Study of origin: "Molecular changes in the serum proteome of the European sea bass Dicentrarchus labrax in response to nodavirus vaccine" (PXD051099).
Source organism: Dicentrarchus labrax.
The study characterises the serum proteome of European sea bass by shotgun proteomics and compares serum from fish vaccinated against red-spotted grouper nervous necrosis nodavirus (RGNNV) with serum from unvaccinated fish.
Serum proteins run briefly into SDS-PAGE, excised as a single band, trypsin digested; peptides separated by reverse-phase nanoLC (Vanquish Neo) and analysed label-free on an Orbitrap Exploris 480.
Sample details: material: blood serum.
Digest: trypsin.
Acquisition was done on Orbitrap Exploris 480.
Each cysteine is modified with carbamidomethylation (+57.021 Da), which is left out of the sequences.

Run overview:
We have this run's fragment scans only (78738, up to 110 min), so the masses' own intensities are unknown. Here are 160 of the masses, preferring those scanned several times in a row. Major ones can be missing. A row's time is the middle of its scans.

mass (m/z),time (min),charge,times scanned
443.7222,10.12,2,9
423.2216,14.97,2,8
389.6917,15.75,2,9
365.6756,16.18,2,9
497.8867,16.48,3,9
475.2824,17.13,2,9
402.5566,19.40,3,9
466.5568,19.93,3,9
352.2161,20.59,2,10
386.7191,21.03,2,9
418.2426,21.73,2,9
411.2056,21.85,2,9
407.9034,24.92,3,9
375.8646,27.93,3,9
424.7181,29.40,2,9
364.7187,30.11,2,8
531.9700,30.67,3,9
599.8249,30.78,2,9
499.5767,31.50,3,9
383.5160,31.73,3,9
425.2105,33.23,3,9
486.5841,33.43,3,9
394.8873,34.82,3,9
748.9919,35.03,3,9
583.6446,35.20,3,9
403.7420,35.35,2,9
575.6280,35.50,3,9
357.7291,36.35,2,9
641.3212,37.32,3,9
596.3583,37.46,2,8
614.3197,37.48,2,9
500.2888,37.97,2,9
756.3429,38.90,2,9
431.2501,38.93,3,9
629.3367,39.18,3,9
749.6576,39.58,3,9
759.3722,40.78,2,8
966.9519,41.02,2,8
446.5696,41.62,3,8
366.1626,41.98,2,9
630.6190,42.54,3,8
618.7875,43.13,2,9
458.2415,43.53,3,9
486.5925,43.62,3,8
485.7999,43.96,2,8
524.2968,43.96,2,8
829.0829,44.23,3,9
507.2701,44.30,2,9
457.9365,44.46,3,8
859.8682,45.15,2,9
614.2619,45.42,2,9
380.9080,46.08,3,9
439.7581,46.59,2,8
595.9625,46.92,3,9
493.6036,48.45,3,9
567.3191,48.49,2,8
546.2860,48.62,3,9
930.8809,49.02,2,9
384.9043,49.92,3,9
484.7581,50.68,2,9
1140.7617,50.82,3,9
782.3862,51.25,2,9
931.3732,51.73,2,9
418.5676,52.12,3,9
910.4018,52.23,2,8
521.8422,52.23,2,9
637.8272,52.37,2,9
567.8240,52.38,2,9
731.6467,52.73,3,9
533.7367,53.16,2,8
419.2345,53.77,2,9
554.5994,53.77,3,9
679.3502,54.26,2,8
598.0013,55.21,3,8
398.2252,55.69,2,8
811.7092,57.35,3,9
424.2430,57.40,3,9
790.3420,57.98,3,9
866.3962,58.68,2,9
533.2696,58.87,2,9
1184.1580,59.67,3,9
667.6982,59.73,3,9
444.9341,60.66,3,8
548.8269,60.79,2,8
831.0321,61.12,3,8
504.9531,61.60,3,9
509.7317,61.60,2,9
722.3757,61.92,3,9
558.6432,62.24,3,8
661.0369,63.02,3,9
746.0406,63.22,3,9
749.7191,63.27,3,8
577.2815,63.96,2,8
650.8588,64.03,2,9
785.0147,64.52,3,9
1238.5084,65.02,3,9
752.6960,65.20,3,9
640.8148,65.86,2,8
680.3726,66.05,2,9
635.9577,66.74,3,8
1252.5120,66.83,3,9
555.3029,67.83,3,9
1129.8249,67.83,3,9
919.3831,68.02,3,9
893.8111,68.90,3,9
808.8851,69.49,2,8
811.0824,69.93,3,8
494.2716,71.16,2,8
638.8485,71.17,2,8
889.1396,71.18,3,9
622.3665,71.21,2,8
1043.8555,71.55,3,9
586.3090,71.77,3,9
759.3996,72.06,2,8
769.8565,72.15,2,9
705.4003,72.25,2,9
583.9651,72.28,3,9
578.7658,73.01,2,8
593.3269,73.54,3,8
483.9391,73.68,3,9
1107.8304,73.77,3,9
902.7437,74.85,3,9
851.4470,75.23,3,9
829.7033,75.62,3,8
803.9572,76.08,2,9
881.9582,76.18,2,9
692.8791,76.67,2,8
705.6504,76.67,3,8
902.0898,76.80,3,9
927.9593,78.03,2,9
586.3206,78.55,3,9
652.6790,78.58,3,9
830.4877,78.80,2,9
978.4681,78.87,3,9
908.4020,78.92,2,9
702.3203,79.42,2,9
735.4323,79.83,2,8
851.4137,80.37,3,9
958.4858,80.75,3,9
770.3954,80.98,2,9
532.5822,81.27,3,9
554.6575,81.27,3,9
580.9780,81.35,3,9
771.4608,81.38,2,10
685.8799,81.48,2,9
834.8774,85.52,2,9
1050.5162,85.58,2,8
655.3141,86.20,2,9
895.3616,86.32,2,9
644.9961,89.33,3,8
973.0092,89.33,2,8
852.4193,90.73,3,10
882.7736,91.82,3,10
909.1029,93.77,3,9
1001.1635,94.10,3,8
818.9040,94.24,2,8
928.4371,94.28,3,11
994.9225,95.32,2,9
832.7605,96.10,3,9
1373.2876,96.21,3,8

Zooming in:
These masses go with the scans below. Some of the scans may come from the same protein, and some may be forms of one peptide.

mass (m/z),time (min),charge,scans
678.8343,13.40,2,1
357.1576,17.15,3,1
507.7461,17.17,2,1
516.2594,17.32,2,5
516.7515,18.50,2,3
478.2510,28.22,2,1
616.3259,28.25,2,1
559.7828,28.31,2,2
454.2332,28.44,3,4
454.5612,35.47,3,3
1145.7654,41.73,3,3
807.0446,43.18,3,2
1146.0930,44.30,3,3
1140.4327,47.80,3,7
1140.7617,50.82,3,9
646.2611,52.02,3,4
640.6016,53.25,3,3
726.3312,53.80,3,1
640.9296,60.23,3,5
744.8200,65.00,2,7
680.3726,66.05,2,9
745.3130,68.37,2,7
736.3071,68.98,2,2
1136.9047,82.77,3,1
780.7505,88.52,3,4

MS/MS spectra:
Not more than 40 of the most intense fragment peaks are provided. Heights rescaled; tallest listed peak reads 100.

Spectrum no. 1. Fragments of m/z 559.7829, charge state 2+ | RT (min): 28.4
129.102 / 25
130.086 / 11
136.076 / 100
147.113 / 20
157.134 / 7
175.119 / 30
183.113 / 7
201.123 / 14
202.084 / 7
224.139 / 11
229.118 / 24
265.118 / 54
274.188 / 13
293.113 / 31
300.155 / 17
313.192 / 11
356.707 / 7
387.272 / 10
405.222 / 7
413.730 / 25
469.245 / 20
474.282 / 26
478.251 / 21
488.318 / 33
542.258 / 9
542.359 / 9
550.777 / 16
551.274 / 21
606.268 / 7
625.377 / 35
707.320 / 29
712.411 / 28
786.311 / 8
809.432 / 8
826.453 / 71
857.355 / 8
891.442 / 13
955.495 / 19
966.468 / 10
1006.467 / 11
Marked peaks: Y immonium at 136.076, y_1 at 175.119, a_2 at 265.118, y_2 at 274.188, b_2 at 293.113, y_5 2+ at 313.192, y_6 2+ at 356.707, y_3 at 387.272, y_7 2+ at 413.730, y_8-H2O 2+ at 469.245, y_8 2+ at 478.251, y_4 at 488.318, prec-H2O 2+ at 550.777, prec-NH3 2+ at 551.274, y_5 at 625.377, y_6 at 712.411, y_7-NH3 at 809.432, y_7 at 826.453, y_8 at 955.495
Candidate: YENSHTLVR [near certain]
From: Complement component C9 (A0A8C4F532)

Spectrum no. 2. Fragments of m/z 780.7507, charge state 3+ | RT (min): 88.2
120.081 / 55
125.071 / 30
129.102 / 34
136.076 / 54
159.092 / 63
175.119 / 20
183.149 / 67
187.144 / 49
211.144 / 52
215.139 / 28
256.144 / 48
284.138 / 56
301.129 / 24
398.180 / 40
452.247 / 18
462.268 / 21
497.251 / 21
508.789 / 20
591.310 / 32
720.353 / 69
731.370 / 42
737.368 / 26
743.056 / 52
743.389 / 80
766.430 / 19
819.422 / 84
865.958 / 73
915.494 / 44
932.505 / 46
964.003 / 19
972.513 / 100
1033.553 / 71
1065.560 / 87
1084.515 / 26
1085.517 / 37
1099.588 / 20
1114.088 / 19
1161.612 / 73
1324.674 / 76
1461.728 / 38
Marked peaks: Y immonium at 136.076, W immonium at 159.092, y_1 at 175.119, a_2 at 183.149, int. TL-CO at 187.144, b_2 at 211.144, int. TL at 215.139, int. PW-CO at 256.144, int. PW at 284.138, int. WN at 301.129, int. PWN at 398.180, y_4 at 462.268, int. PWNV at 497.251, b_9 2+ at 508.789, y_5 at 591.310, y_6 at 720.353, y_12 2+ at 731.370, y_19 3+ at 743.056, y_19 3+ isotope at 743.389, b_7 at 766.430, y_7 at 819.422, y_15 2+ at 865.958, y_16 2+ at 915.494, y_8 at 932.505, y_17-NH3 2+ at 964.003, y_17 2+ at 972.513, y_9 at 1033.553, y_18 2+ at 1065.560, y_19 2+ at 1114.088, y_10 at 1161.612, y_11 at 1324.674, y_12 at 1461.728
Candidate: LPWNVGVLHYQTLVEETVSR [near certain]
From: Complement component C9 (A0A8C4F532)

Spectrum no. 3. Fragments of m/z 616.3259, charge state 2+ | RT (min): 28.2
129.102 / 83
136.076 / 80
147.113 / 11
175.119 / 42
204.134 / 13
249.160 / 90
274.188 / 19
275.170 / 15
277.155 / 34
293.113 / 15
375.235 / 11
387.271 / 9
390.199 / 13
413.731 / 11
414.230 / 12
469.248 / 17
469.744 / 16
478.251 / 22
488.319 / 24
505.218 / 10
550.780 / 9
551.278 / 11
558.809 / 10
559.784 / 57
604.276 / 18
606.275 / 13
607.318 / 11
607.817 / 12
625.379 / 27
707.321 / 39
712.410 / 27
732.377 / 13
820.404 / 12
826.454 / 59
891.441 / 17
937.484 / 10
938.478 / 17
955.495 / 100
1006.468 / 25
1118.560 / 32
Compared with scan 1, the neutral mass is about 113.09 Da heavier. Shared peaks include that scan's y_3, y_4, y_5, y_6, y_7, y_7 2+, y_8 and y_8 2+.
Marked peaks: Y immonium at 136.076, y_1 at 175.119, a_2 at 249.160, y_2 at 274.188, b_2 at 277.155, int. YE at 293.113, y_3 at 387.271, y_7 2+ at 413.731, y_8-H2O 2+ at 469.248, y_8 2+ at 478.251, y_4 at 488.319, y_9-H2O 2+ at 550.780, y_9-H2O 2+ isotope at 551.278, y_9 2+ at 559.784, prec-H2O 2+ at 607.318, prec-NH3 2+ at 607.817, y_5 at 625.379, y_6 at 712.410, y_7 at 826.454, y_8-H2O at 937.484, y_8-NH3 at 938.478, y_8 at 955.495, y_9 at 1118.560
Candidate: IYENSHTLVR [near certain]
From: Complement component C9 (A0A8C4F532)

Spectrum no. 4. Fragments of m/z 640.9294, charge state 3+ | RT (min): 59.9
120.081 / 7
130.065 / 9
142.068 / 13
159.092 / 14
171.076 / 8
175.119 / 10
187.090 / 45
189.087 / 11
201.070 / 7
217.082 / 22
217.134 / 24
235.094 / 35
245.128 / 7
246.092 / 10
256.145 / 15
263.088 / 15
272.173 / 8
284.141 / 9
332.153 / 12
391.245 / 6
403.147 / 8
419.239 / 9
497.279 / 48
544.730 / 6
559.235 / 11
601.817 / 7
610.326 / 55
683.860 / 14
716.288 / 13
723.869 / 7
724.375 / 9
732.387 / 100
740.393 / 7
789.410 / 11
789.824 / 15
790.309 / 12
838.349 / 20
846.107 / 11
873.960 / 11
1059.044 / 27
Marked peaks: F immonium at 120.081, y_1 at 175.119, b_2 at 246.092, y_5 2+ at 332.153, y_8 2+ at 544.730, y_13 3+ at 559.235, y_11 2+ at 716.288, y_12 2+ at 789.824, y_13 2+ at 838.349
Candidate: MNPFNNDYFN(+0.98)GRCDR [very likely]
From: Complement component C9 (A0A8C4F532)

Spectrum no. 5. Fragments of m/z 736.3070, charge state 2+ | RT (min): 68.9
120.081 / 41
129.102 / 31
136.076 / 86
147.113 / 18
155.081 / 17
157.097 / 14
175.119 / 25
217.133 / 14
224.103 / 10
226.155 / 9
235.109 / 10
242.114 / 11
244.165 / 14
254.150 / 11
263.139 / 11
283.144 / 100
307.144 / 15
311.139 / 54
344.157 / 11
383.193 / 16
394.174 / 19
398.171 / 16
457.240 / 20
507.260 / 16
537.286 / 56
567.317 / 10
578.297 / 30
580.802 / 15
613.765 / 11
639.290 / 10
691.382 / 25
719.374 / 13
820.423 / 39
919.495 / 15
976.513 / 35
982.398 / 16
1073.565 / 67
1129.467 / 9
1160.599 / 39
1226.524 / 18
Marked peaks: F immonium at 120.081, Y immonium at 136.076, y_1 at 175.119, y_10 2+ at 613.765, y_5 at 639.290, y_8 at 982.398, y_9 at 1129.467, y_10 at 1226.524
Candidate: MNPFNNDYFN(-17.03)GR [long shot]
From: Complement component C9 (A0A8C4F532), if the peptide is right

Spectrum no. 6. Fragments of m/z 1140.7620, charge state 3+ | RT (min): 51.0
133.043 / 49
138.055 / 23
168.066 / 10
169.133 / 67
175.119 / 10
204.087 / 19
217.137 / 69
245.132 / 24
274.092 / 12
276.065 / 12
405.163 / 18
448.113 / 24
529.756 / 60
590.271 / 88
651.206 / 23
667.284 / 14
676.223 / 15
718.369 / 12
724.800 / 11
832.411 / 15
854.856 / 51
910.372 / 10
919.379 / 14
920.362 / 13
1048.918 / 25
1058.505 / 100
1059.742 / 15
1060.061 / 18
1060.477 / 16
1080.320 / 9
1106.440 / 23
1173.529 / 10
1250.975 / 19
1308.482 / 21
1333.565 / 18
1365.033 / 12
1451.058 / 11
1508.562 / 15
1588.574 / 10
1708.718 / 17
Marked peaks: C(cam) immonium at 133.043, y_1 at 175.119, a_2 at 217.137, b_2 at 245.132, int. CN(+0.98) at 276.065, b_3 at 405.163, int. CN(+0.98)GD at 448.113, y_9 2+ at 529.756, y_5 at 590.271, int. PYDCD at 651.206, y_11 2+ at 667.284, y_6 at 718.369, y_12 2+ at 724.800, y_7 at 832.411, y_14 2+ at 854.856, y_15-H2O 2+ at 910.372, y_15 2+ at 919.379, y_18 2+ at 1048.918, y_9 at 1058.505, y_19 2+ at 1106.440, y_10 at 1173.529, y_21 2+ at 1250.975, y_22 2+ at 1308.482, y_11 at 1333.565, y_23 2+ at 1365.033, y_25 2+ at 1451.058, y_26 2+ at 1508.562, y_27 2+ at 1588.574, y_14 at 1708.718
Candidate: LMCN(+0.98)GDLDCEDGSDEPYDCDPENKPCGTR [near certain]
From: Complement component C9 (A0A8C4F532)

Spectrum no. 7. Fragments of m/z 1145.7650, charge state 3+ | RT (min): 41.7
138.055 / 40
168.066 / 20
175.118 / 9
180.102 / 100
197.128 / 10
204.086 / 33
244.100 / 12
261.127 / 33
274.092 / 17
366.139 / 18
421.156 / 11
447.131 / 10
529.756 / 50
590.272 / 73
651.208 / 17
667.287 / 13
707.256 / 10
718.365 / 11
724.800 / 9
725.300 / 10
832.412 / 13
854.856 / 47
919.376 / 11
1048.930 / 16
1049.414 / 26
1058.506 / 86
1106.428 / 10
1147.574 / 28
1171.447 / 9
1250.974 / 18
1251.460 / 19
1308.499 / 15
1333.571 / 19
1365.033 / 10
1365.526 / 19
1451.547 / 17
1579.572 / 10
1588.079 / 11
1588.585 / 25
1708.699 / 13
Against scan 6, this peptide measures about 15.01 Da heavier. Recurring here: that scan's y_14, y_14 2+, y_15 2+, y_18 2+, y_19 2+, y_21 2+, y_22 2+ and y_23 2+.
Marked peaks: y_1 at 175.118, b_2-CH4SO at 197.128, b_2 at 261.127, b_3 at 421.156, int. CNGD at 447.131, y_9 2+ at 529.756, y_5 at 590.272, int. PYDCD at 651.208, y_11 2+ at 667.287, b_6 at 707.256, y_6 at 718.365, y_12 2+ at 724.800, y_12 2+ isotope at 725.300, y_7 at 832.412, y_14 2+ at 854.856, y_15 2+ at 919.376, y_18 2+ at 1048.930, y_9 at 1058.506, y_19 2+ at 1106.428, y_21 2+ at 1250.974, y_22 2+ at 1308.499, y_11 at 1333.571, y_23 2+ at 1365.033, y_23 2+ isotope at 1365.526, y_27-NH3 2+ at 1579.572, y_27 2+ at 1588.079, y_27 2+ isotope at 1588.585, y_14 at 1708.699
Candidate: LM(+15.99)CNGDLDCEDGSDEPYDCDPENKPCGTR [near certain]
From: Complement component C9 (A0A8C4F532)

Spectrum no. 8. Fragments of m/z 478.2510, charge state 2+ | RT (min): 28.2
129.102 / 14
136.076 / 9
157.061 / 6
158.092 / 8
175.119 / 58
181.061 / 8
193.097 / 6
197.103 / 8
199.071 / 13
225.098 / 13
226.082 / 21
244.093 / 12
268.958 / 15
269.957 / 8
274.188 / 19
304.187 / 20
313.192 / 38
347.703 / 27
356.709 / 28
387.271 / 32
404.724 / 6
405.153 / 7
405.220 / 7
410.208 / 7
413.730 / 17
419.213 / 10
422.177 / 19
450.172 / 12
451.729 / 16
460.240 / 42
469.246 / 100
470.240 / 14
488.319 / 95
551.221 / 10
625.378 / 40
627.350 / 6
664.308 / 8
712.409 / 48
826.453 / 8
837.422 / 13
Against scan 1, the neutral mass is about 163.06 Da lighter. Recurring here: that scan's y_3, y_4, y_5, y_5 2+, y_6, y_6 2+, y_7 and y_7 2+.
Marked peaks: y_1-NH3 at 158.092, y_1 at 175.119, int. SH-CO at 197.103, int. SH at 225.098, b_2-H2O at 226.082, b_2 at 244.093, y_2 at 274.188, y_5-H2O 2+ at 304.187, y_5 2+ at 313.192, y_6-H2O 2+ at 347.703, y_6 2+ at 356.709, y_3 at 387.271, y_7-H2O 2+ at 404.724, y_7-NH3 2+ at 405.220, y_7 2+ at 413.730, b_4-H2O at 450.172, prec-H2O 2+ at 469.246, y_4 at 488.319, b_5-H2O at 551.221, y_5 at 625.378, b_6-H2O at 664.308, y_6 at 712.409, y_7 at 826.453
Candidate: ENSHTLVR [near certain]
From: Complement component C9 (A0A8C4F532)

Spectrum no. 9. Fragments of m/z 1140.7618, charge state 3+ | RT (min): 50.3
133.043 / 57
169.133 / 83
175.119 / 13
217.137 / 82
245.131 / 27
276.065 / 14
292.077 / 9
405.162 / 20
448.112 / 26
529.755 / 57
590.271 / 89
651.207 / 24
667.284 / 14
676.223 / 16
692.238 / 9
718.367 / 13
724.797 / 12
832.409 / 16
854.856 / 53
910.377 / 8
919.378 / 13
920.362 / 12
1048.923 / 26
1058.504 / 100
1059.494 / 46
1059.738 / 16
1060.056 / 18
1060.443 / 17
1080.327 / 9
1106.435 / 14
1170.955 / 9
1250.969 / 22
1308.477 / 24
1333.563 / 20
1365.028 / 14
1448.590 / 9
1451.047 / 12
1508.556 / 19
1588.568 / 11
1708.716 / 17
The same precursor as scan 6. Recurring here: scan 6's y_18 2+, y_19 2+, y_21 2+, y_22 2+, y_23 2+, y_25 2+, y_26 2+ and y_27 2+.
Marked peaks: C(cam) immonium at 133.043, y_1 at 175.119, a_2 at 217.137, b_2 at 245.131, int. CN(+0.98) at 276.065, int. MC at 292.077, b_3 at 405.162, int. CN(+0.98)GD at 448.112, y_9 2+ at 529.755, y_5 at 590.271, int. PYDCD at 651.207, y_11 2+ at 667.284, b_6 at 692.238, y_6 at 718.367, y_12 2+ at 724.797, y_7 at 832.409, y_14 2+ at 854.856, y_15-H2O 2+ at 910.377, y_15 2+ at 919.378, y_18 2+ at 1048.923, y_9 at 1058.504, y_19 2+ at 1106.435, y_20 2+ at 1170.955, y_21 2+ at 1250.969, y_22 2+ at 1308.477, y_11 at 1333.563, y_23 2+ at 1365.028, y_12 at 1448.590, y_25 2+ at 1451.047, y_26 2+ at 1508.556, y_27 2+ at 1588.568, y_14 at 1708.716
Candidate: LMCN(+0.98)GDLDCEDGSDEPYDCDPENKPCGTR [near certain]
From: Complement component C9 (A0A8C4F532)

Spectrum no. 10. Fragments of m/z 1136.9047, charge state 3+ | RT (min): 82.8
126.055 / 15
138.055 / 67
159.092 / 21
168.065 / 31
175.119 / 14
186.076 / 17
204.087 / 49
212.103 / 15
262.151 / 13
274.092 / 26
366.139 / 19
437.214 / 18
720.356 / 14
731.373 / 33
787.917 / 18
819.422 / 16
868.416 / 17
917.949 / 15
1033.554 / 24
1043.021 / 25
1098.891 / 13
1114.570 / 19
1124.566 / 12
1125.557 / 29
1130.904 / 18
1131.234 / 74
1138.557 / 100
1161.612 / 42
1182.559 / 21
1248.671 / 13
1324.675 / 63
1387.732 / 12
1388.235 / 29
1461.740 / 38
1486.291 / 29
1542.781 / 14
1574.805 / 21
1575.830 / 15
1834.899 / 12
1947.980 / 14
Relative to scan 2, the neutral mass is about 1068.46 Da heavier. Shared peaks include that scan's y_1, y_6, y_7, y_9, y_10, y_11, y_12 and y_12 2+. Moved by the same mass, divided by the ion's charge: scan 2's b_7 to 1834.899 (b_16 here), b_9 2+ to 1043.021 (b_18 2+ here).
Marked peaks: W immonium at 159.092, y_1 at 175.119, b_2 at 212.103, y_2 at 262.151, y_6 at 720.356, y_12 2+ at 731.373, y_13 2+ at 787.917, y_7 at 819.422, b_15 2+ at 868.416, b_16 2+ at 917.949, y_9 at 1033.554, b_18 2+ at 1043.021, y_28 3+ at 1098.891, b_19 2+ at 1124.566, prec-H2O 3+ at 1130.904, prec-NH3 3+ at 1131.234, y_10 at 1161.612, b_10 at 1182.559, y_21 2+ at 1248.671, y_11 at 1324.675, y_12 at 1461.740, y_13 at 1574.805, b_16 at 1834.899, b_17 at 1947.980
Candidate: NPNTEQNDRLPWNVGVLHYQTLVEETVSR [very likely]
From: Complement component C9 (A0A8C4F532)

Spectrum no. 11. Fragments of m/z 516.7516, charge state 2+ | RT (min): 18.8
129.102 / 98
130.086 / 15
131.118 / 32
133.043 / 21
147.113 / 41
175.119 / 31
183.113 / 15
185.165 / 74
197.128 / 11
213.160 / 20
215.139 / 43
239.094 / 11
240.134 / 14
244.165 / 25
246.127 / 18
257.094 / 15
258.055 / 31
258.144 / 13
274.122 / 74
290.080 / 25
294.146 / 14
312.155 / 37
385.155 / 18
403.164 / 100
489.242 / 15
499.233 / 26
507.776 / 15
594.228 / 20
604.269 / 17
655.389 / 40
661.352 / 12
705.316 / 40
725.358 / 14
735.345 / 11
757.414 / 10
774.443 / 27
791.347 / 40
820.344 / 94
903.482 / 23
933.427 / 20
Marked peaks: y_1 at 175.119, a_2 at 185.165, b_2 at 213.160, y_4 at 489.242, y_5 at 604.269, y_6 at 705.316, y_7 at 820.344, y_8 at 933.427
Candidate: VLDTN(+0.98)EQGR [near certain]
From: Complement component C9 (A0A8C4F532)

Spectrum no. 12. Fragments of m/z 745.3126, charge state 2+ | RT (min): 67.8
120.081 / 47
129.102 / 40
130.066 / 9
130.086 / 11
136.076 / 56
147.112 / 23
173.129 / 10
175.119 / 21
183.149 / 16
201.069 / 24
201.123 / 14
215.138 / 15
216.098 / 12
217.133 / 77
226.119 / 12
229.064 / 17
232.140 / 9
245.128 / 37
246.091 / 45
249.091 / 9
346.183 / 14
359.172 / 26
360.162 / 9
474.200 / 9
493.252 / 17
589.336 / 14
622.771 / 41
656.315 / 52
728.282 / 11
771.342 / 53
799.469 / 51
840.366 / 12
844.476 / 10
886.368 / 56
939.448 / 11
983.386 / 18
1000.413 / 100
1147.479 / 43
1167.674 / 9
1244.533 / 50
Against scan 4, this peptide measures about 431.16 Da lighter. The peaks in common include scan 4's b_2 and y_1. Shifted by that mass, divided by the ion's charge: scan 4's y_13 2+ to 622.771 (y_10 2+ here).
Marked peaks: F immonium at 120.081, Y immonium at 136.076, y_1 at 175.119, int. PF-CO at 217.133, b_2-NH3 at 229.064, y_2 at 232.140, int. PF at 245.128, b_2 at 246.091, y_3 at 346.183, int. NPF at 359.172, int. PFNN(+0.98) at 474.200, y_4 at 493.252, y_10 2+ at 622.771, y_5 at 656.315, y_6 at 771.342, y_7 at 886.368, y_8-NH3 at 983.386, y_8 at 1000.413, y_9 at 1147.479, y_10 at 1244.533
Candidate: MNPFNN(+0.98)DYFNGR [near certain]
From: Complement component C9 (A0A8C4F532)

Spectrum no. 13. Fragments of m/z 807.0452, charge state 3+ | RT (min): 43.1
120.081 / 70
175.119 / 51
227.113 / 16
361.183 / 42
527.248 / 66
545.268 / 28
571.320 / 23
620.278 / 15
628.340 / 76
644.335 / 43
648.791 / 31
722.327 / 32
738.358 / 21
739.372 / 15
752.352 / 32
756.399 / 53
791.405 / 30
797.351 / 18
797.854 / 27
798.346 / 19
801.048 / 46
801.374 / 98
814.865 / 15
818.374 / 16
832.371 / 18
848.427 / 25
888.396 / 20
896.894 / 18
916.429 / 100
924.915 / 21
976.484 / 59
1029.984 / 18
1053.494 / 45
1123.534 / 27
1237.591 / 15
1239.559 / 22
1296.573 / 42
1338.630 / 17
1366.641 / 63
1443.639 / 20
Marked peaks: F immonium at 120.081, y_1 at 175.119, b_2-NH3 at 227.113, y_3 at 361.183, y_9 2+ at 527.248, b_5 at 545.268, y_5 at 571.320, y_11 2+ at 620.278, y_6 at 628.340, b_6 at 644.335, y_12 2+ at 648.791, y_13 2+ at 722.327, y_7-NH3 at 739.372, b_14 2+ at 752.352, y_7 at 756.399, b_7 at 791.405, prec-H2O 3+ at 801.048, prec-NH3 3+ at 801.374, y_15 2+ at 814.865, b_15 2+ at 832.371, b_8 at 848.427, y_16 2+ at 888.396, y_8 at 916.429, b_17 2+ at 924.915, b_9 at 976.484, b_19 2+ at 1029.984, y_9 at 1053.494, b_12 at 1237.591, y_11 at 1239.559, y_12 at 1296.573, b_13 at 1366.641, y_13 at 1443.639
Candidate: SRTAEVFGQFGGEHCQGPIGER [near certain]
From: Complement component C9 (A0A8C4F532)

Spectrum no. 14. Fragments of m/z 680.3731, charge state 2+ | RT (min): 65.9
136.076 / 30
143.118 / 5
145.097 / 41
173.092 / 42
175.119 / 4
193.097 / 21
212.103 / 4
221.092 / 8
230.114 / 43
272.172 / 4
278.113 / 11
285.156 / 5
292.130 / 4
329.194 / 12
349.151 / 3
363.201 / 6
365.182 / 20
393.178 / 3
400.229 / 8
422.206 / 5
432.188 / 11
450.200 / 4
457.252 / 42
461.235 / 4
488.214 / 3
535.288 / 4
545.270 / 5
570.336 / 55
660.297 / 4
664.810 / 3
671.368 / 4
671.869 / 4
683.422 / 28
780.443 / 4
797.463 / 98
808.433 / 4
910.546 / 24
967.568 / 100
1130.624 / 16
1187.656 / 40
Marked peaks: Y immonium at 136.076, a_2 at 145.097, b_2 at 173.092, y_1 at 175.119, int. GY-CO at 193.097, b_3-H2O at 212.103, int. GY at 221.092, b_3 at 230.114, y_2 at 272.172, int. GYG at 278.113, int. GIN at 285.156, int. AGY at 292.130, y_3 at 329.194, int. AGYG at 349.151, a_4 at 365.182, b_4 at 393.178, y_4 at 400.229, a_5 at 422.206, b_5-H2O at 432.188, b_5 at 450.200, y_5 at 457.252, b_6-H2O at 545.270, y_6 at 570.336, b_7-NH3 at 660.297, prec-H2O 2+ at 671.368, prec-NH3 2+ at 671.869, y_7 at 683.422, y_8-NH3 at 780.443, y_8 at 797.463, y_9 at 910.546, y_10 at 967.568, y_11 at 1130.624, y_12 at 1187.656
Candidate: TAGYGINILGAGPR [near certain]
From: Complement component C9 (A0A8C4F532)

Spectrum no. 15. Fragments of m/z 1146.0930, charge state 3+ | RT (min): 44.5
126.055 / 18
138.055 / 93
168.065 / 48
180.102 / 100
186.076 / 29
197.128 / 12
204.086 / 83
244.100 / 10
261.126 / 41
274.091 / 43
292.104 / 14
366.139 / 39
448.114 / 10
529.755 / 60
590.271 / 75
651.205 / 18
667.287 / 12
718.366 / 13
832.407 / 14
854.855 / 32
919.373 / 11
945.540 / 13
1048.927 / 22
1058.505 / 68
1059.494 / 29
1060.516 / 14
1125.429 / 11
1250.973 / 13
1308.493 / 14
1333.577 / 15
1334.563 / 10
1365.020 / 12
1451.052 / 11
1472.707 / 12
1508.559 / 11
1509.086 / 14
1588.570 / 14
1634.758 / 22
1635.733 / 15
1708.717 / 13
Compared with scan 7, this peptide measures about 0.98 Da heavier. Shared peaks include that scan's y_11 2+, y_14, y_14 2+, y_15 2+, y_18 2+, y_21 2+, y_22 2+ and y_23 2+. Moved by the same mass, divided by the ion's charge: scan 7's y_27 2+ to 1588.570.
Marked peaks: b_2-CH4SO at 197.128, b_2 at 261.126, int. CN(+0.98)GD at 448.114, y_9 2+ at 529.755, y_5 at 590.271, int. PYDCD at 651.205, y_11 2+ at 667.287, y_6 at 718.366, y_7 at 832.407, y_14 2+ at 854.855, y_15 2+ at 919.373, y_18 2+ at 1048.927, y_9 at 1058.505, y_21 2+ at 1250.973, y_22 2+ at 1308.493, y_11 at 1333.577, y_23 2+ at 1365.020, y_25 2+ at 1451.052, y_26 2+ at 1508.559, y_27 2+ at 1588.570, y_14 at 1708.717
Candidate: LM(+15.99)CN(+0.98)GDLDCEDGSDEPYDCDPENKPCGTR [near certain]
From: Complement component C9 (A0A8C4F532)

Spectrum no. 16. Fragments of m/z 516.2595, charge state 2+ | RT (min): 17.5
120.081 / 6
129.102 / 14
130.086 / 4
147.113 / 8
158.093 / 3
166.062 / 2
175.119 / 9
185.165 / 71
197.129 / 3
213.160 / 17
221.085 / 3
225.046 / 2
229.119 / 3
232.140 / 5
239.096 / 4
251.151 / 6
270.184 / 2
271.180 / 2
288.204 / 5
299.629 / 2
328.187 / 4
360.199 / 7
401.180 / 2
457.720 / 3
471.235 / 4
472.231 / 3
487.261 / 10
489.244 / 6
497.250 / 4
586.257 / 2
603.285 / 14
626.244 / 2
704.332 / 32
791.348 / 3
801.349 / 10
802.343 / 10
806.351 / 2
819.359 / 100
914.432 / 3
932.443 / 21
Against scan 11, the neutral mass is about 0.98 Da lighter. Shared peaks include that scan's b_2, y_1 and y_4. Moved by the same mass: scan 11's y_5 to 603.285, y_6 to 704.332, y_7 to 819.359, y_8 to 932.443.
Marked peaks: y_1-NH3 at 158.093, y_1 at 175.119, a_2 at 185.165, b_2 at 213.160, int. LD at 229.119, y_2 at 232.140, b_3 at 328.187, y_3 at 360.199, y_7-H2O 2+ at 401.180, y_8-H2O 2+ at 457.720, y_4-H2O at 471.235, y_4 at 489.244, y_5-NH3 at 586.257, y_5 at 603.285, y_6 at 704.332, y_7-H2O at 801.349, y_7 at 819.359, y_8-H2O at 914.432, y_8 at 932.443
Candidate: VLDTNEQGR [near certain]
From: Complement component C9 (A0A8C4F532)

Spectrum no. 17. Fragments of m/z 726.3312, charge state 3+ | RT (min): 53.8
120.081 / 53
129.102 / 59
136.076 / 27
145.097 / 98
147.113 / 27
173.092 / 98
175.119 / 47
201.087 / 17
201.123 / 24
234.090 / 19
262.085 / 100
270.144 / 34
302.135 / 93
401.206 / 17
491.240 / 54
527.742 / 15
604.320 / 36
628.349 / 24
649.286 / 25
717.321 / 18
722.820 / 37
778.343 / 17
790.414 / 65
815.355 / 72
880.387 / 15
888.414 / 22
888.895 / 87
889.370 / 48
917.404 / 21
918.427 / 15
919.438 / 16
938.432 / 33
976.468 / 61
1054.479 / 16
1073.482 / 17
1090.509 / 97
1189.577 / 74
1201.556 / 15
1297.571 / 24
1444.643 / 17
Marked peaks: F immonium at 120.081, a_2 at 145.097, b_2 at 173.092, y_1 at 175.119, int. AE at 201.087, b_3 at 302.135, b_4 at 401.206, y_9 2+ at 527.742, y_6 at 628.349, y_12 2+ at 649.286, y_13 2+ at 722.820, y_14-NH3 2+ at 778.343, y_15 2+ at 815.355, y_16-NH3 2+ at 880.387, y_16 2+ at 888.895, y_8 at 917.404, b_9-H2O at 919.438, y_17 2+ at 938.432, b_10-H2O at 976.468, y_9 at 1054.479, y_12 at 1297.571, y_13 at 1444.643
Candidate: TAEVFGQFGGEHCQ(+0.98)GPIGER [near certain]
From: Complement component C9 (A0A8C4F532)

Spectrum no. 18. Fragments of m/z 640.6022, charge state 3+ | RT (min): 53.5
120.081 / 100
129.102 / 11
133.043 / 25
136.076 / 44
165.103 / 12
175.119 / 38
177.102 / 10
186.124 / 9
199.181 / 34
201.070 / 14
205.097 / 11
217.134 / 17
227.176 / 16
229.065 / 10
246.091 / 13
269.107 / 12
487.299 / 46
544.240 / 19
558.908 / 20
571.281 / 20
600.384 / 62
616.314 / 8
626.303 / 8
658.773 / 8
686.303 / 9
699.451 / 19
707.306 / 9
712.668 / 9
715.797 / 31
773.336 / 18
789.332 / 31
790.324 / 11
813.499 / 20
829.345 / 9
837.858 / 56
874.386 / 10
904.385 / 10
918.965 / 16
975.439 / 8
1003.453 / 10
Against scan 4, this peptide measures about 0.98 Da lighter. Shared peaks include that scan's b_2 and y_1. Moved by the same mass, divided by the ion's charge: scan 4's y_8 2+ to 544.240, y_11 2+ to 715.797, y_12 2+ to 789.332, y_13 2+ to 837.858, y_13 3+ to 558.908.
Marked peaks: F immonium at 120.081, C(cam) immonium at 133.043, Y immonium at 136.076, y_1 at 175.119, b_2-NH3 at 229.065, b_2 at 246.091, y_8 2+ at 544.240, y_13 3+ at 558.908, y_10 2+ at 658.773, y_11 2+ at 715.797, y_12 2+ at 789.332, y_13-NH3 2+ at 829.345, y_13 2+ at 837.858
Candidate: MNPFNNDYFNGRCDR [very likely]
From: Complement component C9 (A0A8C4F532)

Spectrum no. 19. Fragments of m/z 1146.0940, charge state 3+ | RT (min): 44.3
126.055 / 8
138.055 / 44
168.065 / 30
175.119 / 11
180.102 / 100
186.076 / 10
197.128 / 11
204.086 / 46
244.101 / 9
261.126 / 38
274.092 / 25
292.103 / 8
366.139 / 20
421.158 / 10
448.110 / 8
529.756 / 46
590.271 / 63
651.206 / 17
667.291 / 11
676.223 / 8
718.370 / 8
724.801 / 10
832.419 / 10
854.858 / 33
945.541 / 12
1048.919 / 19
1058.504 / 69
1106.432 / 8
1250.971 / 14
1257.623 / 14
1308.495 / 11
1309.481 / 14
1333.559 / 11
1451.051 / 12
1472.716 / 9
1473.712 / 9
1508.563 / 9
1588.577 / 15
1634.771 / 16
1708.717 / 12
Same precursor as scan 15 and at about the same time. Recurring here: that scan's y_14, y_14 2+, y_18 2+, y_21 2+, y_22 2+, y_25 2+, y_26 2+ and y_27 2+.
Marked peaks: y_1 at 175.119, b_2-CH4SO at 197.128, b_2 at 261.126, b_3 at 421.158, int. CN(+0.98)GD at 448.110, y_9 2+ at 529.756, y_5 at 590.271, int. PYDCD at 651.206, y_11 2+ at 667.291, y_6 at 718.370, y_12 2+ at 724.801, y_7 at 832.419, y_14 2+ at 854.858, y_18 2+ at 1048.919, y_9 at 1058.504, y_19 2+ at 1106.432, y_21 2+ at 1250.971, y_22 2+ at 1308.495, y_11 at 1333.559, y_25 2+ at 1451.051, y_26 2+ at 1508.563, y_27 2+ at 1588.577, y_14 at 1708.717
Candidate: LM(+15.99)CN(+0.98)GDLDCEDGSDEPYDCDPENKPCGTR [near certain]
From: Complement component C9 (A0A8C4F532)

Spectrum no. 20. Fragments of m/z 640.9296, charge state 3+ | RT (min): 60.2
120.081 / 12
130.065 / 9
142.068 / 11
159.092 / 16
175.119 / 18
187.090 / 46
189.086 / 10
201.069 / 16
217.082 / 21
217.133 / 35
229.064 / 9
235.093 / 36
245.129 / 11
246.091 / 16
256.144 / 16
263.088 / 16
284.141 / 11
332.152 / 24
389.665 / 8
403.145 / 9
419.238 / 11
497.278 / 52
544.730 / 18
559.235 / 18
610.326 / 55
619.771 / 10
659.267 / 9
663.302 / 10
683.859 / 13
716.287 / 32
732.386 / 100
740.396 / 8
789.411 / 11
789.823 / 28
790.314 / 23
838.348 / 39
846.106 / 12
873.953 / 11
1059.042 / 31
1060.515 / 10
Same precursor as scan 4 and at about the same time. Shared peaks include that scan's b_2, y_1, y_5 2+, y_8 2+, y_11 2+, y_12 2+, y_13 2+ and y_13 3+.
Marked peaks: F immonium at 120.081, y_1 at 175.119, y_3-NH3 2+ at 217.082, b_2-NH3 at 229.064, b_2 at 246.091, y_5 2+ at 332.152, y_6 2+ at 389.665, y_8 2+ at 544.730, y_13 3+ at 559.235, y_10 2+ at 659.267, y_5 at 663.302, y_11 2+ at 716.287, y_12 2+ at 789.823, y_13 2+ at 838.348
Candidate: MNPFNNDYFN(+0.98)GRCDR [near certain]
From: Complement component C9 (A0A8C4F532)

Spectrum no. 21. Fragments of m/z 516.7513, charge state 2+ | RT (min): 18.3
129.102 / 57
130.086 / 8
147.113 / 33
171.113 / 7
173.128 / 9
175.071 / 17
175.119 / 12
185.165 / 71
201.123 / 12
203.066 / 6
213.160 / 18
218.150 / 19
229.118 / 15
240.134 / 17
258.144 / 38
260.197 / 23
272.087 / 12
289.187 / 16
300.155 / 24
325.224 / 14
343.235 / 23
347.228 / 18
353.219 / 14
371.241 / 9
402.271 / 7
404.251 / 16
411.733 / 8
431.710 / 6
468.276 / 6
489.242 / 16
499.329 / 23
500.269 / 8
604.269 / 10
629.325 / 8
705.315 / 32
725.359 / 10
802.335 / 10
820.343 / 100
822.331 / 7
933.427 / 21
The same precursor as scan 11. The peaks in common include that scan's b_2, y_1, y_4, y_5, y_6, y_7 and y_8.
Marked peaks: y_1 at 175.119, a_2 at 185.165, b_2 at 213.160, y_4 at 489.242, y_5 at 604.269, y_6 at 705.315, y_7-H2O at 802.335, y_7 at 820.343, y_8 at 933.427
Candidate: VLDTN(+0.98)EQGR [near certain]
From: Complement component C9 (A0A8C4F532)

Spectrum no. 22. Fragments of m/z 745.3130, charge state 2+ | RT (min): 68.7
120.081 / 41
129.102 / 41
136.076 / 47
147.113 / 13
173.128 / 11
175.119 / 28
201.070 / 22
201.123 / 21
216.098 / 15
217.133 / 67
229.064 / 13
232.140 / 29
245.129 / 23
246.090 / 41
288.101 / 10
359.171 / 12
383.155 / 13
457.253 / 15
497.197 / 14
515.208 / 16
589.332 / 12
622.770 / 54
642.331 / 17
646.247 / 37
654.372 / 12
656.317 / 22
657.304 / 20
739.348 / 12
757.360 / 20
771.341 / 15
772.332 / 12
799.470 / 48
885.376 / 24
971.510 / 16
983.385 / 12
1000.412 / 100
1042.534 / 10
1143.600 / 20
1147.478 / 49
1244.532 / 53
Same precursor as scan 12. A modification may sit on another residue here, which would move the fragments between the two sites. Shared peaks include scan 12's y_1, y_2, y_5, y_6, y_8, y_9, y_10 and y_10 2+.
Marked peaks: F immonium at 120.081, Y immonium at 136.076, y_1 at 175.119, int. PF-CO at 217.133, b_2-NH3 at 229.064, y_2 at 232.140, int. PF at 245.129, b_2 at 246.090, int. NPF at 359.171, y_10 2+ at 622.770, y_5 at 656.317, y_6 at 771.341, y_8-NH3 at 983.385, y_8 at 1000.412, y_9 at 1147.478, y_10 at 1244.532
Candidate: MNPFN(+0.98)NDYFNGR [likely]; MNPFNN(+0.98)DYFNGR [long shot]; MNPFNNDYFN(+0.98)GR [long shot]
The doubt is over which residue is modified.
From: Complement component C9 (A0A8C4F532)

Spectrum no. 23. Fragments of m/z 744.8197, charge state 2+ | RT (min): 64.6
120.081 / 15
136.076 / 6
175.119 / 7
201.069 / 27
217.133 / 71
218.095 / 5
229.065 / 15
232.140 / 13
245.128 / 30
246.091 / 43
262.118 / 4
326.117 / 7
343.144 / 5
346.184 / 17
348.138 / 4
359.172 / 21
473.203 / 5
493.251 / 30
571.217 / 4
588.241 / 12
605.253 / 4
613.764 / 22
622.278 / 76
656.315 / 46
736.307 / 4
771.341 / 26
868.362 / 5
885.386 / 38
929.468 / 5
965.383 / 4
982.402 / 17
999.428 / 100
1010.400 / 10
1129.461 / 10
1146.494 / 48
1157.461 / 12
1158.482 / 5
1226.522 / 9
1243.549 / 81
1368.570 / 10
Relative to scan 12, this peptide measures about 0.99 Da lighter. The peaks in common include scan 12's b_2, y_1, y_2, y_3, y_4, y_5 and y_6. Shifted by that mass, divided by the ion's charge: scan 12's y_7 to 885.386, y_8 to 999.428, y_9 to 1146.494, y_10 to 1243.549, y_10 2+ to 622.278.
Marked peaks: F immonium at 120.081, Y immonium at 136.076, y_1 at 175.119, int. PF-CO at 217.133, a_2 at 218.095, b_2-NH3 at 229.065, y_2 at 232.140, int. PF at 245.128, b_2 at 246.091, int. FN at 262.118, b_3-NH3 at 326.117, b_3 at 343.144, y_3 at 346.184, int. NPF at 359.172, y_4 at 493.251, int. PFNND at 588.241, y_10-NH3 2+ at 613.764, y_10 2+ at 622.278, y_5 at 656.315, prec-NH3 2+ at 736.307, y_6 at 771.341, y_7-NH3 at 868.362, y_7 at 885.386, y_8-NH3 at 982.402, y_8 at 999.428, y_9-NH3 at 1129.461, y_9 at 1146.494, y_10-NH3 at 1226.522, y_10 at 1243.549
Candidate: MNPFNNDYFNGR [near certain]
From: Complement component C9 (A0A8C4F532)

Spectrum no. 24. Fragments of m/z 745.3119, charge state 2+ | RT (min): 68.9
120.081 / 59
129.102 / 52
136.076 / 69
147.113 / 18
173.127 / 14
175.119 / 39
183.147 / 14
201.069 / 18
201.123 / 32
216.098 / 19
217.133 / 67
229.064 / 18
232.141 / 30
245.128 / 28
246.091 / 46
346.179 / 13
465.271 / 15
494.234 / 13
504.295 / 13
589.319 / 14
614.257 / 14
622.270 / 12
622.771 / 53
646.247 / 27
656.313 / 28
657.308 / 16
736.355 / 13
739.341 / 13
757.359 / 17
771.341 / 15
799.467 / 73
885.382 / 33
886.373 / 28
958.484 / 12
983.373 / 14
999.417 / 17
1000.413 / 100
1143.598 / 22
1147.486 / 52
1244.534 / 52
Same precursor as scan 12. The peaks in common include that scan's y_3, y_5, y_6, y_7, y_8, y_9, y_10 and y_10 2+.
Marked peaks: F immonium at 120.081, Y immonium at 136.076, y_1 at 175.119, int. PF-CO at 217.133, b_2-NH3 at 229.064, y_2 at 232.141, int. PF at 245.128, b_2 at 246.091, y_3 at 346.179, y_10-NH3 2+ at 614.257, y_10 2+ at 622.771, y_5 at 656.313, y_6 at 771.341, y_7 at 886.373, y_8 at 1000.413, y_9 at 1147.486, y_10 at 1244.534
Candidate: MNPFNN(+0.98)DYFNGR [toss-up]; MNPFN(+0.98)NDYFNGR [long shot]; MNPFNNDYFN(+0.98)GR [long shot]
The doubt is over which residue is modified.
From: Complement component C9 (A0A8C4F532)

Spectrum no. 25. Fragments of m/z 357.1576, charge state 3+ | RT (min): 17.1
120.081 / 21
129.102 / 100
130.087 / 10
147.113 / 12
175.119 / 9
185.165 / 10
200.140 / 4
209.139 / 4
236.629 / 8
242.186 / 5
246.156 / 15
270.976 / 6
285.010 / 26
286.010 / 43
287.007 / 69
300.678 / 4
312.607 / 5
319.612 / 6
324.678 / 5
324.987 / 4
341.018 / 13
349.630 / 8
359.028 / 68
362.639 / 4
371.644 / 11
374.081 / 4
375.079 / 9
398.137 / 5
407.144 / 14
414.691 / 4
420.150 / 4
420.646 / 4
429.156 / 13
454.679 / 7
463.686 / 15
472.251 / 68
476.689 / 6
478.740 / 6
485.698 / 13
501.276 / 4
Marked peaks: y_1 at 175.119, a_2 at 185.165, y_5-NH3 2+ at 312.607, y_6-H2O 2+ at 362.639, y_6 2+ at 371.644, y_7-H2O 2+ at 420.150, y_7-NH3 2+ at 420.646, y_7 2+ at 429.156, y_8-H2O 2+ at 476.689, y_8 2+ at 485.698
Candidate: VLDTNEQGR with a calcium ion in place of two protons (+37.947 Da) (unlocalised) [toss-up]
From: Complement component C9 (A0A8C4F532), if the peptide is right

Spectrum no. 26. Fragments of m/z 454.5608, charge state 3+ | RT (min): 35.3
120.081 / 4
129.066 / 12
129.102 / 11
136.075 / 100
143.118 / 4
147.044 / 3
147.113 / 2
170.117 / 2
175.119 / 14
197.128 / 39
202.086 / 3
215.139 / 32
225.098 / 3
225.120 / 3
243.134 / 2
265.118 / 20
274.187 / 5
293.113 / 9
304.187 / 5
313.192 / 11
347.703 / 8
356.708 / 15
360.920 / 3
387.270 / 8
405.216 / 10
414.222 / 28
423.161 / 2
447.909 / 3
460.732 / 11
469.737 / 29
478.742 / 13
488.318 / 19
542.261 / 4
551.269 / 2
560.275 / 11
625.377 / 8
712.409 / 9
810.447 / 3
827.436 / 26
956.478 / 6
Compared with scan 3, the neutral mass is about 130.02 Da heavier. The peaks in common include scan 3's y_1, y_2, y_3, y_4, y_5 and y_6. Shifted by that mass, divided by the ion's charge: scan 3's y_7 to 956.478 (y_8 here), y_7 2+ to 478.742 (y_8 2+ here).
Marked peaks: Y immonium at 136.075, y_1 at 175.119, a_2 at 215.139, int. SH at 225.098, b_2-H2O at 225.120, b_2 at 243.134, int. YE-CO at 265.118, y_2 at 274.187, int. YE at 293.113, y_5-H2O 2+ at 304.187, y_5 2+ at 313.192, y_6-H2O 2+ at 347.703, y_6 2+ at 356.708, y_3 at 387.270, y_7-H2O 2+ at 405.216, y_7 2+ at 414.222, y_8-H2O 2+ at 469.737, y_8 2+ at 478.742, y_4 at 488.318, y_9-H2O 2+ at 551.269, y_9 2+ at 560.275, y_5 at 625.377, y_6 at 712.409, y_7 at 827.436, y_8 at 956.478
Candidate: EIYEN(+0.98)SHTLVR [near certain]
From: Complement component C9 (A0A8C4F532)

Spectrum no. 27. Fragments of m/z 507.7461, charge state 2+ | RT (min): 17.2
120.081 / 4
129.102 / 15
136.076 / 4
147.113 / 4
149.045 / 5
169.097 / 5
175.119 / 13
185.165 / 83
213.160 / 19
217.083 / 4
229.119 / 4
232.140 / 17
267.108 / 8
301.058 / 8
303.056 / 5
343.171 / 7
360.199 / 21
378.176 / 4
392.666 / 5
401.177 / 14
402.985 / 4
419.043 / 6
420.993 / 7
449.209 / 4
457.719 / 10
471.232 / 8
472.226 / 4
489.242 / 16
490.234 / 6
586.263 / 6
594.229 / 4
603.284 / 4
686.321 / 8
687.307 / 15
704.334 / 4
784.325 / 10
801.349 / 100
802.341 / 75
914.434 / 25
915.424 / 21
Marked peaks: no ion series assigned
Candidate: unassigned

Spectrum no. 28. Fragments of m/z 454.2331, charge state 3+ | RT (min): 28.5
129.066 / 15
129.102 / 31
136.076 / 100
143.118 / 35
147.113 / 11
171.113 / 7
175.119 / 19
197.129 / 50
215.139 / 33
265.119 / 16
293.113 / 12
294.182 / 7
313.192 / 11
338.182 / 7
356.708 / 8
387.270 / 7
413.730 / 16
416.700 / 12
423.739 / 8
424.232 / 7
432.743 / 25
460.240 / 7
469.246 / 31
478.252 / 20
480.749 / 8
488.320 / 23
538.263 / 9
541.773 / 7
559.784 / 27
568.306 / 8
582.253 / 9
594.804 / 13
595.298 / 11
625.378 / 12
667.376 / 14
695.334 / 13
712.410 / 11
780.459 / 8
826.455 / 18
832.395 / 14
Relative to scan 26, the neutral mass is about 0.98 Da lighter. Shared peaks include scan 26's y_1, y_3, y_4, y_5, y_5 2+, y_6 and y_6 2+. Moved by the same mass, divided by the ion's charge: scan 26's y_7 to 826.455, y_7 2+ to 413.730, y_8 2+ to 478.252, y_9 2+ to 559.784.
Marked peaks: Y immonium at 136.076, y_1 at 175.119, a_2 at 215.139, int. YE-CO at 265.119, int. YE at 293.113, y_5 2+ at 313.192, y_6 2+ at 356.708, y_3 at 387.270, y_7 2+ at 413.730, y_8-H2O 2+ at 469.246, y_8 2+ at 478.252, y_4 at 488.320, y_9 2+ at 559.784, y_5 at 625.378, y_6 at 712.410, y_7 at 826.455
Candidate: EIYENSHTLVR [near certain]
From: Complement component C9 (A0A8C4F532)

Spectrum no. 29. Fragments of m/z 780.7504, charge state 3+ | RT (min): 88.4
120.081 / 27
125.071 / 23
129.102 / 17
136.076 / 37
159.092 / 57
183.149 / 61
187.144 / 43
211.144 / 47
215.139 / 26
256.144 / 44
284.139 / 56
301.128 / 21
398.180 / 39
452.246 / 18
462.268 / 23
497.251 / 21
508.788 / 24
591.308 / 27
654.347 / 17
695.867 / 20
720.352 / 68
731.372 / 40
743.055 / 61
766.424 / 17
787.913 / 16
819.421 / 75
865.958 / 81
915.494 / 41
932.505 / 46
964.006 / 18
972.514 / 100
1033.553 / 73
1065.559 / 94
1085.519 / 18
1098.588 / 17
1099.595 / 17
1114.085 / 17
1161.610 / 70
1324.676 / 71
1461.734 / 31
Same precursor as scan 2 and at about the same time. Recurring here: that scan's y_12, y_12 2+, y_15 2+, y_16 2+, y_17 2+, y_18 2+, y_19 2+ and y_19 3+.
Marked peaks: Y immonium at 136.076, W immonium at 159.092, a_2 at 183.149, int. TL-CO at 187.144, b_2 at 211.144, int. TL at 215.139, int. PW-CO at 256.144, int. PW at 284.139, int. WN at 301.128, int. PWN at 398.180, y_4 at 462.268, int. PWNV at 497.251, b_9 2+ at 508.788, y_5 at 591.308, b_11 2+ at 654.347, b_12-H2O 2+ at 695.867, y_6 at 720.352, y_12 2+ at 731.372, y_19 3+ at 743.055, b_7 at 766.424, y_13 2+ at 787.913, y_7 at 819.421, y_15 2+ at 865.958, y_16 2+ at 915.494, y_8 at 932.505, y_17-NH3 2+ at 964.006, y_17 2+ at 972.514, y_9 at 1033.553, y_18 2+ at 1065.559, y_19 2+ at 1114.085, y_10 at 1161.610, y_11 at 1324.676, y_12 at 1461.734
Candidate: LPWNVGVLHYQTLVEETVSR [near certain]
From: Complement component C9 (A0A8C4F532)

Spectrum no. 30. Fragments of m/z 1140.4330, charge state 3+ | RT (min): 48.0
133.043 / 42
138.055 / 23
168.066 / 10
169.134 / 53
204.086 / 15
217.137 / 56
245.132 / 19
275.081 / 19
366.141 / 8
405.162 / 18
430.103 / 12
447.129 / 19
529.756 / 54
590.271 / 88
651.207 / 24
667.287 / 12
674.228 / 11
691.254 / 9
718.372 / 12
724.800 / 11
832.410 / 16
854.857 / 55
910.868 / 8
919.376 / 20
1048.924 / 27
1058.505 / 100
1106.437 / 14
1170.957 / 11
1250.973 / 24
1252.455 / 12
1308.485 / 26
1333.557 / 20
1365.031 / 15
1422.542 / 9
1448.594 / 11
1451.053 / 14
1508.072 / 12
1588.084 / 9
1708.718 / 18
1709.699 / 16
Relative to scan 9, this peptide measures about 0.99 Da lighter. Shared peaks include that scan's y_14 2+, y_18 2+, y_19 2+, y_20 2+, y_21 2+, y_22 2+, y_23 2+ and y_25 2+. Shifted by that mass, divided by the ion's charge: that scan's b_6 to 691.254, y_26 2+ to 1508.072, y_27 2+ to 1588.084.
Marked peaks: C(cam) immonium at 133.043, a_2 at 217.137, b_2 at 245.132, int. CN at 275.081, b_3 at 405.162, int. CNGD at 447.129, y_9 2+ at 529.756, y_5 at 590.271, int. PYDCD at 651.207, y_11 2+ at 667.287, b_6-NH3 at 674.228, b_6 at 691.254, y_6 at 718.372, y_12 2+ at 724.800, y_7 at 832.410, y_14 2+ at 854.857, y_15-NH3 2+ at 910.868, b_8 at 919.376, y_18 2+ at 1048.924, y_9 at 1058.505, y_19 2+ at 1106.437, y_20 2+ at 1170.957, y_21 2+ at 1250.973, y_22 2+ at 1308.485, y_11 at 1333.557, y_23 2+ at 1365.031, y_24 2+ at 1422.542, y_12 at 1448.594, y_25 2+ at 1451.053, y_26 2+ at 1508.072, y_27 2+ at 1588.084, y_14 at 1708.718
Candidate: LMCNGDLDCEDGSDEPYDCDPENKPCGTR [near certain]
From: Complement component C9 (A0A8C4F532)

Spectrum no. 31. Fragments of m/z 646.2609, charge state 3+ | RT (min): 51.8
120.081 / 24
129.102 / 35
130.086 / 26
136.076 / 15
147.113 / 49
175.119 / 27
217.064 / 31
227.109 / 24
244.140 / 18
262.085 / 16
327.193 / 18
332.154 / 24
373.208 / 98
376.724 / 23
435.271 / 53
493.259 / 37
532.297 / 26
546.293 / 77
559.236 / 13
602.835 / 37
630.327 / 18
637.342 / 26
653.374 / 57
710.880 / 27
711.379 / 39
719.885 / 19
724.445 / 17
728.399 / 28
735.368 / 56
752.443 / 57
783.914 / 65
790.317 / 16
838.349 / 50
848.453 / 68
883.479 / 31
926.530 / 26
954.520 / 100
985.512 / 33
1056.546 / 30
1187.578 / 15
Marked peaks: F immonium at 120.081, Y immonium at 136.076, y_1 at 175.119, b_2 at 262.085, y_5 2+ at 332.154, y_13 3+ at 559.236, y_13 2+ at 838.349
Candidate: M(+15.99)NPFNNDYFN(+0.98)GRCDR [long shot]
From: Complement component C9 (A0A8C4F532), if the peptide is right

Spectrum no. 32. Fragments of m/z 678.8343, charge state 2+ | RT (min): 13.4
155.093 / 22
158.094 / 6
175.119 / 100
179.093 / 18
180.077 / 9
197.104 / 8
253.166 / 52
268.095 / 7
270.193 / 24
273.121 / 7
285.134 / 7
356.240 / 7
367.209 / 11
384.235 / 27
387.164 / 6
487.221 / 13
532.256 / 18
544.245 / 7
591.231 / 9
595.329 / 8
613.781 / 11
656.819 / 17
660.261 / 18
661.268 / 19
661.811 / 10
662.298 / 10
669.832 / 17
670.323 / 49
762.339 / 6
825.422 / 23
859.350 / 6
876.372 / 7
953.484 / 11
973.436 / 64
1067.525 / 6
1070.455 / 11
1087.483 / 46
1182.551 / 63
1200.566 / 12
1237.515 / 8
Marked peaks: y_1-NH3 at 158.094, y_1 at 175.119, b_2-NH3 at 253.166, b_2 at 270.193, y_2-NH3 at 273.121, a_3 at 356.240, b_3-NH3 at 367.209, b_3 at 384.235, y_3-NH3 at 387.164, y_8 2+ at 487.221, y_9 2+ at 544.245, b_5 at 595.329, y_10-NH3 2+ at 613.781, prec-H2O 2+ at 669.832, prec-NH3 2+ at 670.323, y_6 at 762.339, b_7 at 825.422, y_7-NH3 at 859.350, b_8 at 953.484, y_8 at 973.436, b_9 at 1067.525, y_9-NH3 at 1070.455, y_9 at 1087.483, b_10 at 1182.551
Candidate: LRNPNTEQNDR [near certain]
From: Complement component C9 (A0A8C4F532)

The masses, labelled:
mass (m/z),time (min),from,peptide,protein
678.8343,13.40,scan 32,LRNPNTEQNDR,Complement component C9 (A0A8C4F532)
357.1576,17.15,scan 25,"VLDTNEQGR, carrying a calcium ion in place of two protons (+37.947 Da) at an undetermined site (only a guess)","Complement component C9 (A0A8C4F532), if the peptide is right"
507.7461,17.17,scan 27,unknown,-
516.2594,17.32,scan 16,VLDTNEQGR,Complement component C9 (A0A8C4F532)
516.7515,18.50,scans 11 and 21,VLDTN(+0.98)EQGR,Complement component C9 (A0A8C4F532)
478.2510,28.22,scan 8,ENSHTLVR,Complement component C9 (A0A8C4F532)
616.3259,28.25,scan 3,IYENSHTLVR,Complement component C9 (A0A8C4F532)
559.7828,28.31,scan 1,YENSHTLVR,Complement component C9 (A0A8C4F532)
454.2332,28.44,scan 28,EIYENSHTLVR,Complement component C9 (A0A8C4F532)
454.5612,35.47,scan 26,EIYEN(+0.98)SHTLVR,Complement component C9 (A0A8C4F532)
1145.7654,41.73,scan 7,LM(+15.99)CNGDLDCEDGSDEPYDCDPENKPCGTR,Complement component C9 (A0A8C4F532)
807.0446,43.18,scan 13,SRTAEVFGQFGGEHCQGPIGER,Complement component C9 (A0A8C4F532)
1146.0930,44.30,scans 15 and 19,LM(+15.99)CN(+0.98)GDLDCEDGSDEPYDCDPENKPCGTR,Complement component C9 (A0A8C4F532)
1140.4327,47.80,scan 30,LMCNGDLDCEDGSDEPYDCDPENKPCGTR,Complement component C9 (A0A8C4F532)
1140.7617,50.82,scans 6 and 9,LMCN(+0.98)GDLDCEDGSDEPYDCDPENKPCGTR,Complement component C9 (A0A8C4F532)
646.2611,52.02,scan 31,M(+15.99)NPFNNDYFN(+0.98)GRCDR (only a guess),"Complement component C9 (A0A8C4F532), if the peptide is right"
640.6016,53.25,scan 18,MNPFNNDYFNGRCDR,Complement component C9 (A0A8C4F532)
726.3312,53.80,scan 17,TAEVFGQFGGEHCQ(+0.98)GPIGER,Complement component C9 (A0A8C4F532)
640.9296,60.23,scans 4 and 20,MNPFNNDYFN(+0.98)GRCDR,Complement component C9 (A0A8C4F532)
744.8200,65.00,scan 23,MNPFNNDYFNGR,Complement component C9 (A0A8C4F532)
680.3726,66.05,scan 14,TAGYGINILGAGPR,Complement component C9 (A0A8C4F532)
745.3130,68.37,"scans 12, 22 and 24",MNPFNN(+0.98)DYFNGR,Complement component C9 (A0A8C4F532)
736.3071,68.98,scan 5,MNPFNNDYFN(-17.03)GR (only a guess),"Complement component C9 (A0A8C4F532), if the peptide is right"
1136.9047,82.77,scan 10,NPNTEQNDRLPWNVGVLHYQTLVEETVSR,Complement component C9 (A0A8C4F532)
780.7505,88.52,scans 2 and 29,LPWNVGVLHYQTLVEETVSR,Complement component C9 (A0A8C4F532)

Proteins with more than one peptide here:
- Scans 1, 2, 3, 4, 6, 7, 8, 9, 10, 11, 12, 13, 14, 15, 16, 17, 18, 19, 20, 21, 22, 23, 24, 26, 28, 29, 30 and 32: 14 peptides of Complement component C9 (A0A8C4F532). These scans cover residues 119-140 and 174-282 of its 654 residues. Scans 5, 25 and 31 may belong here too.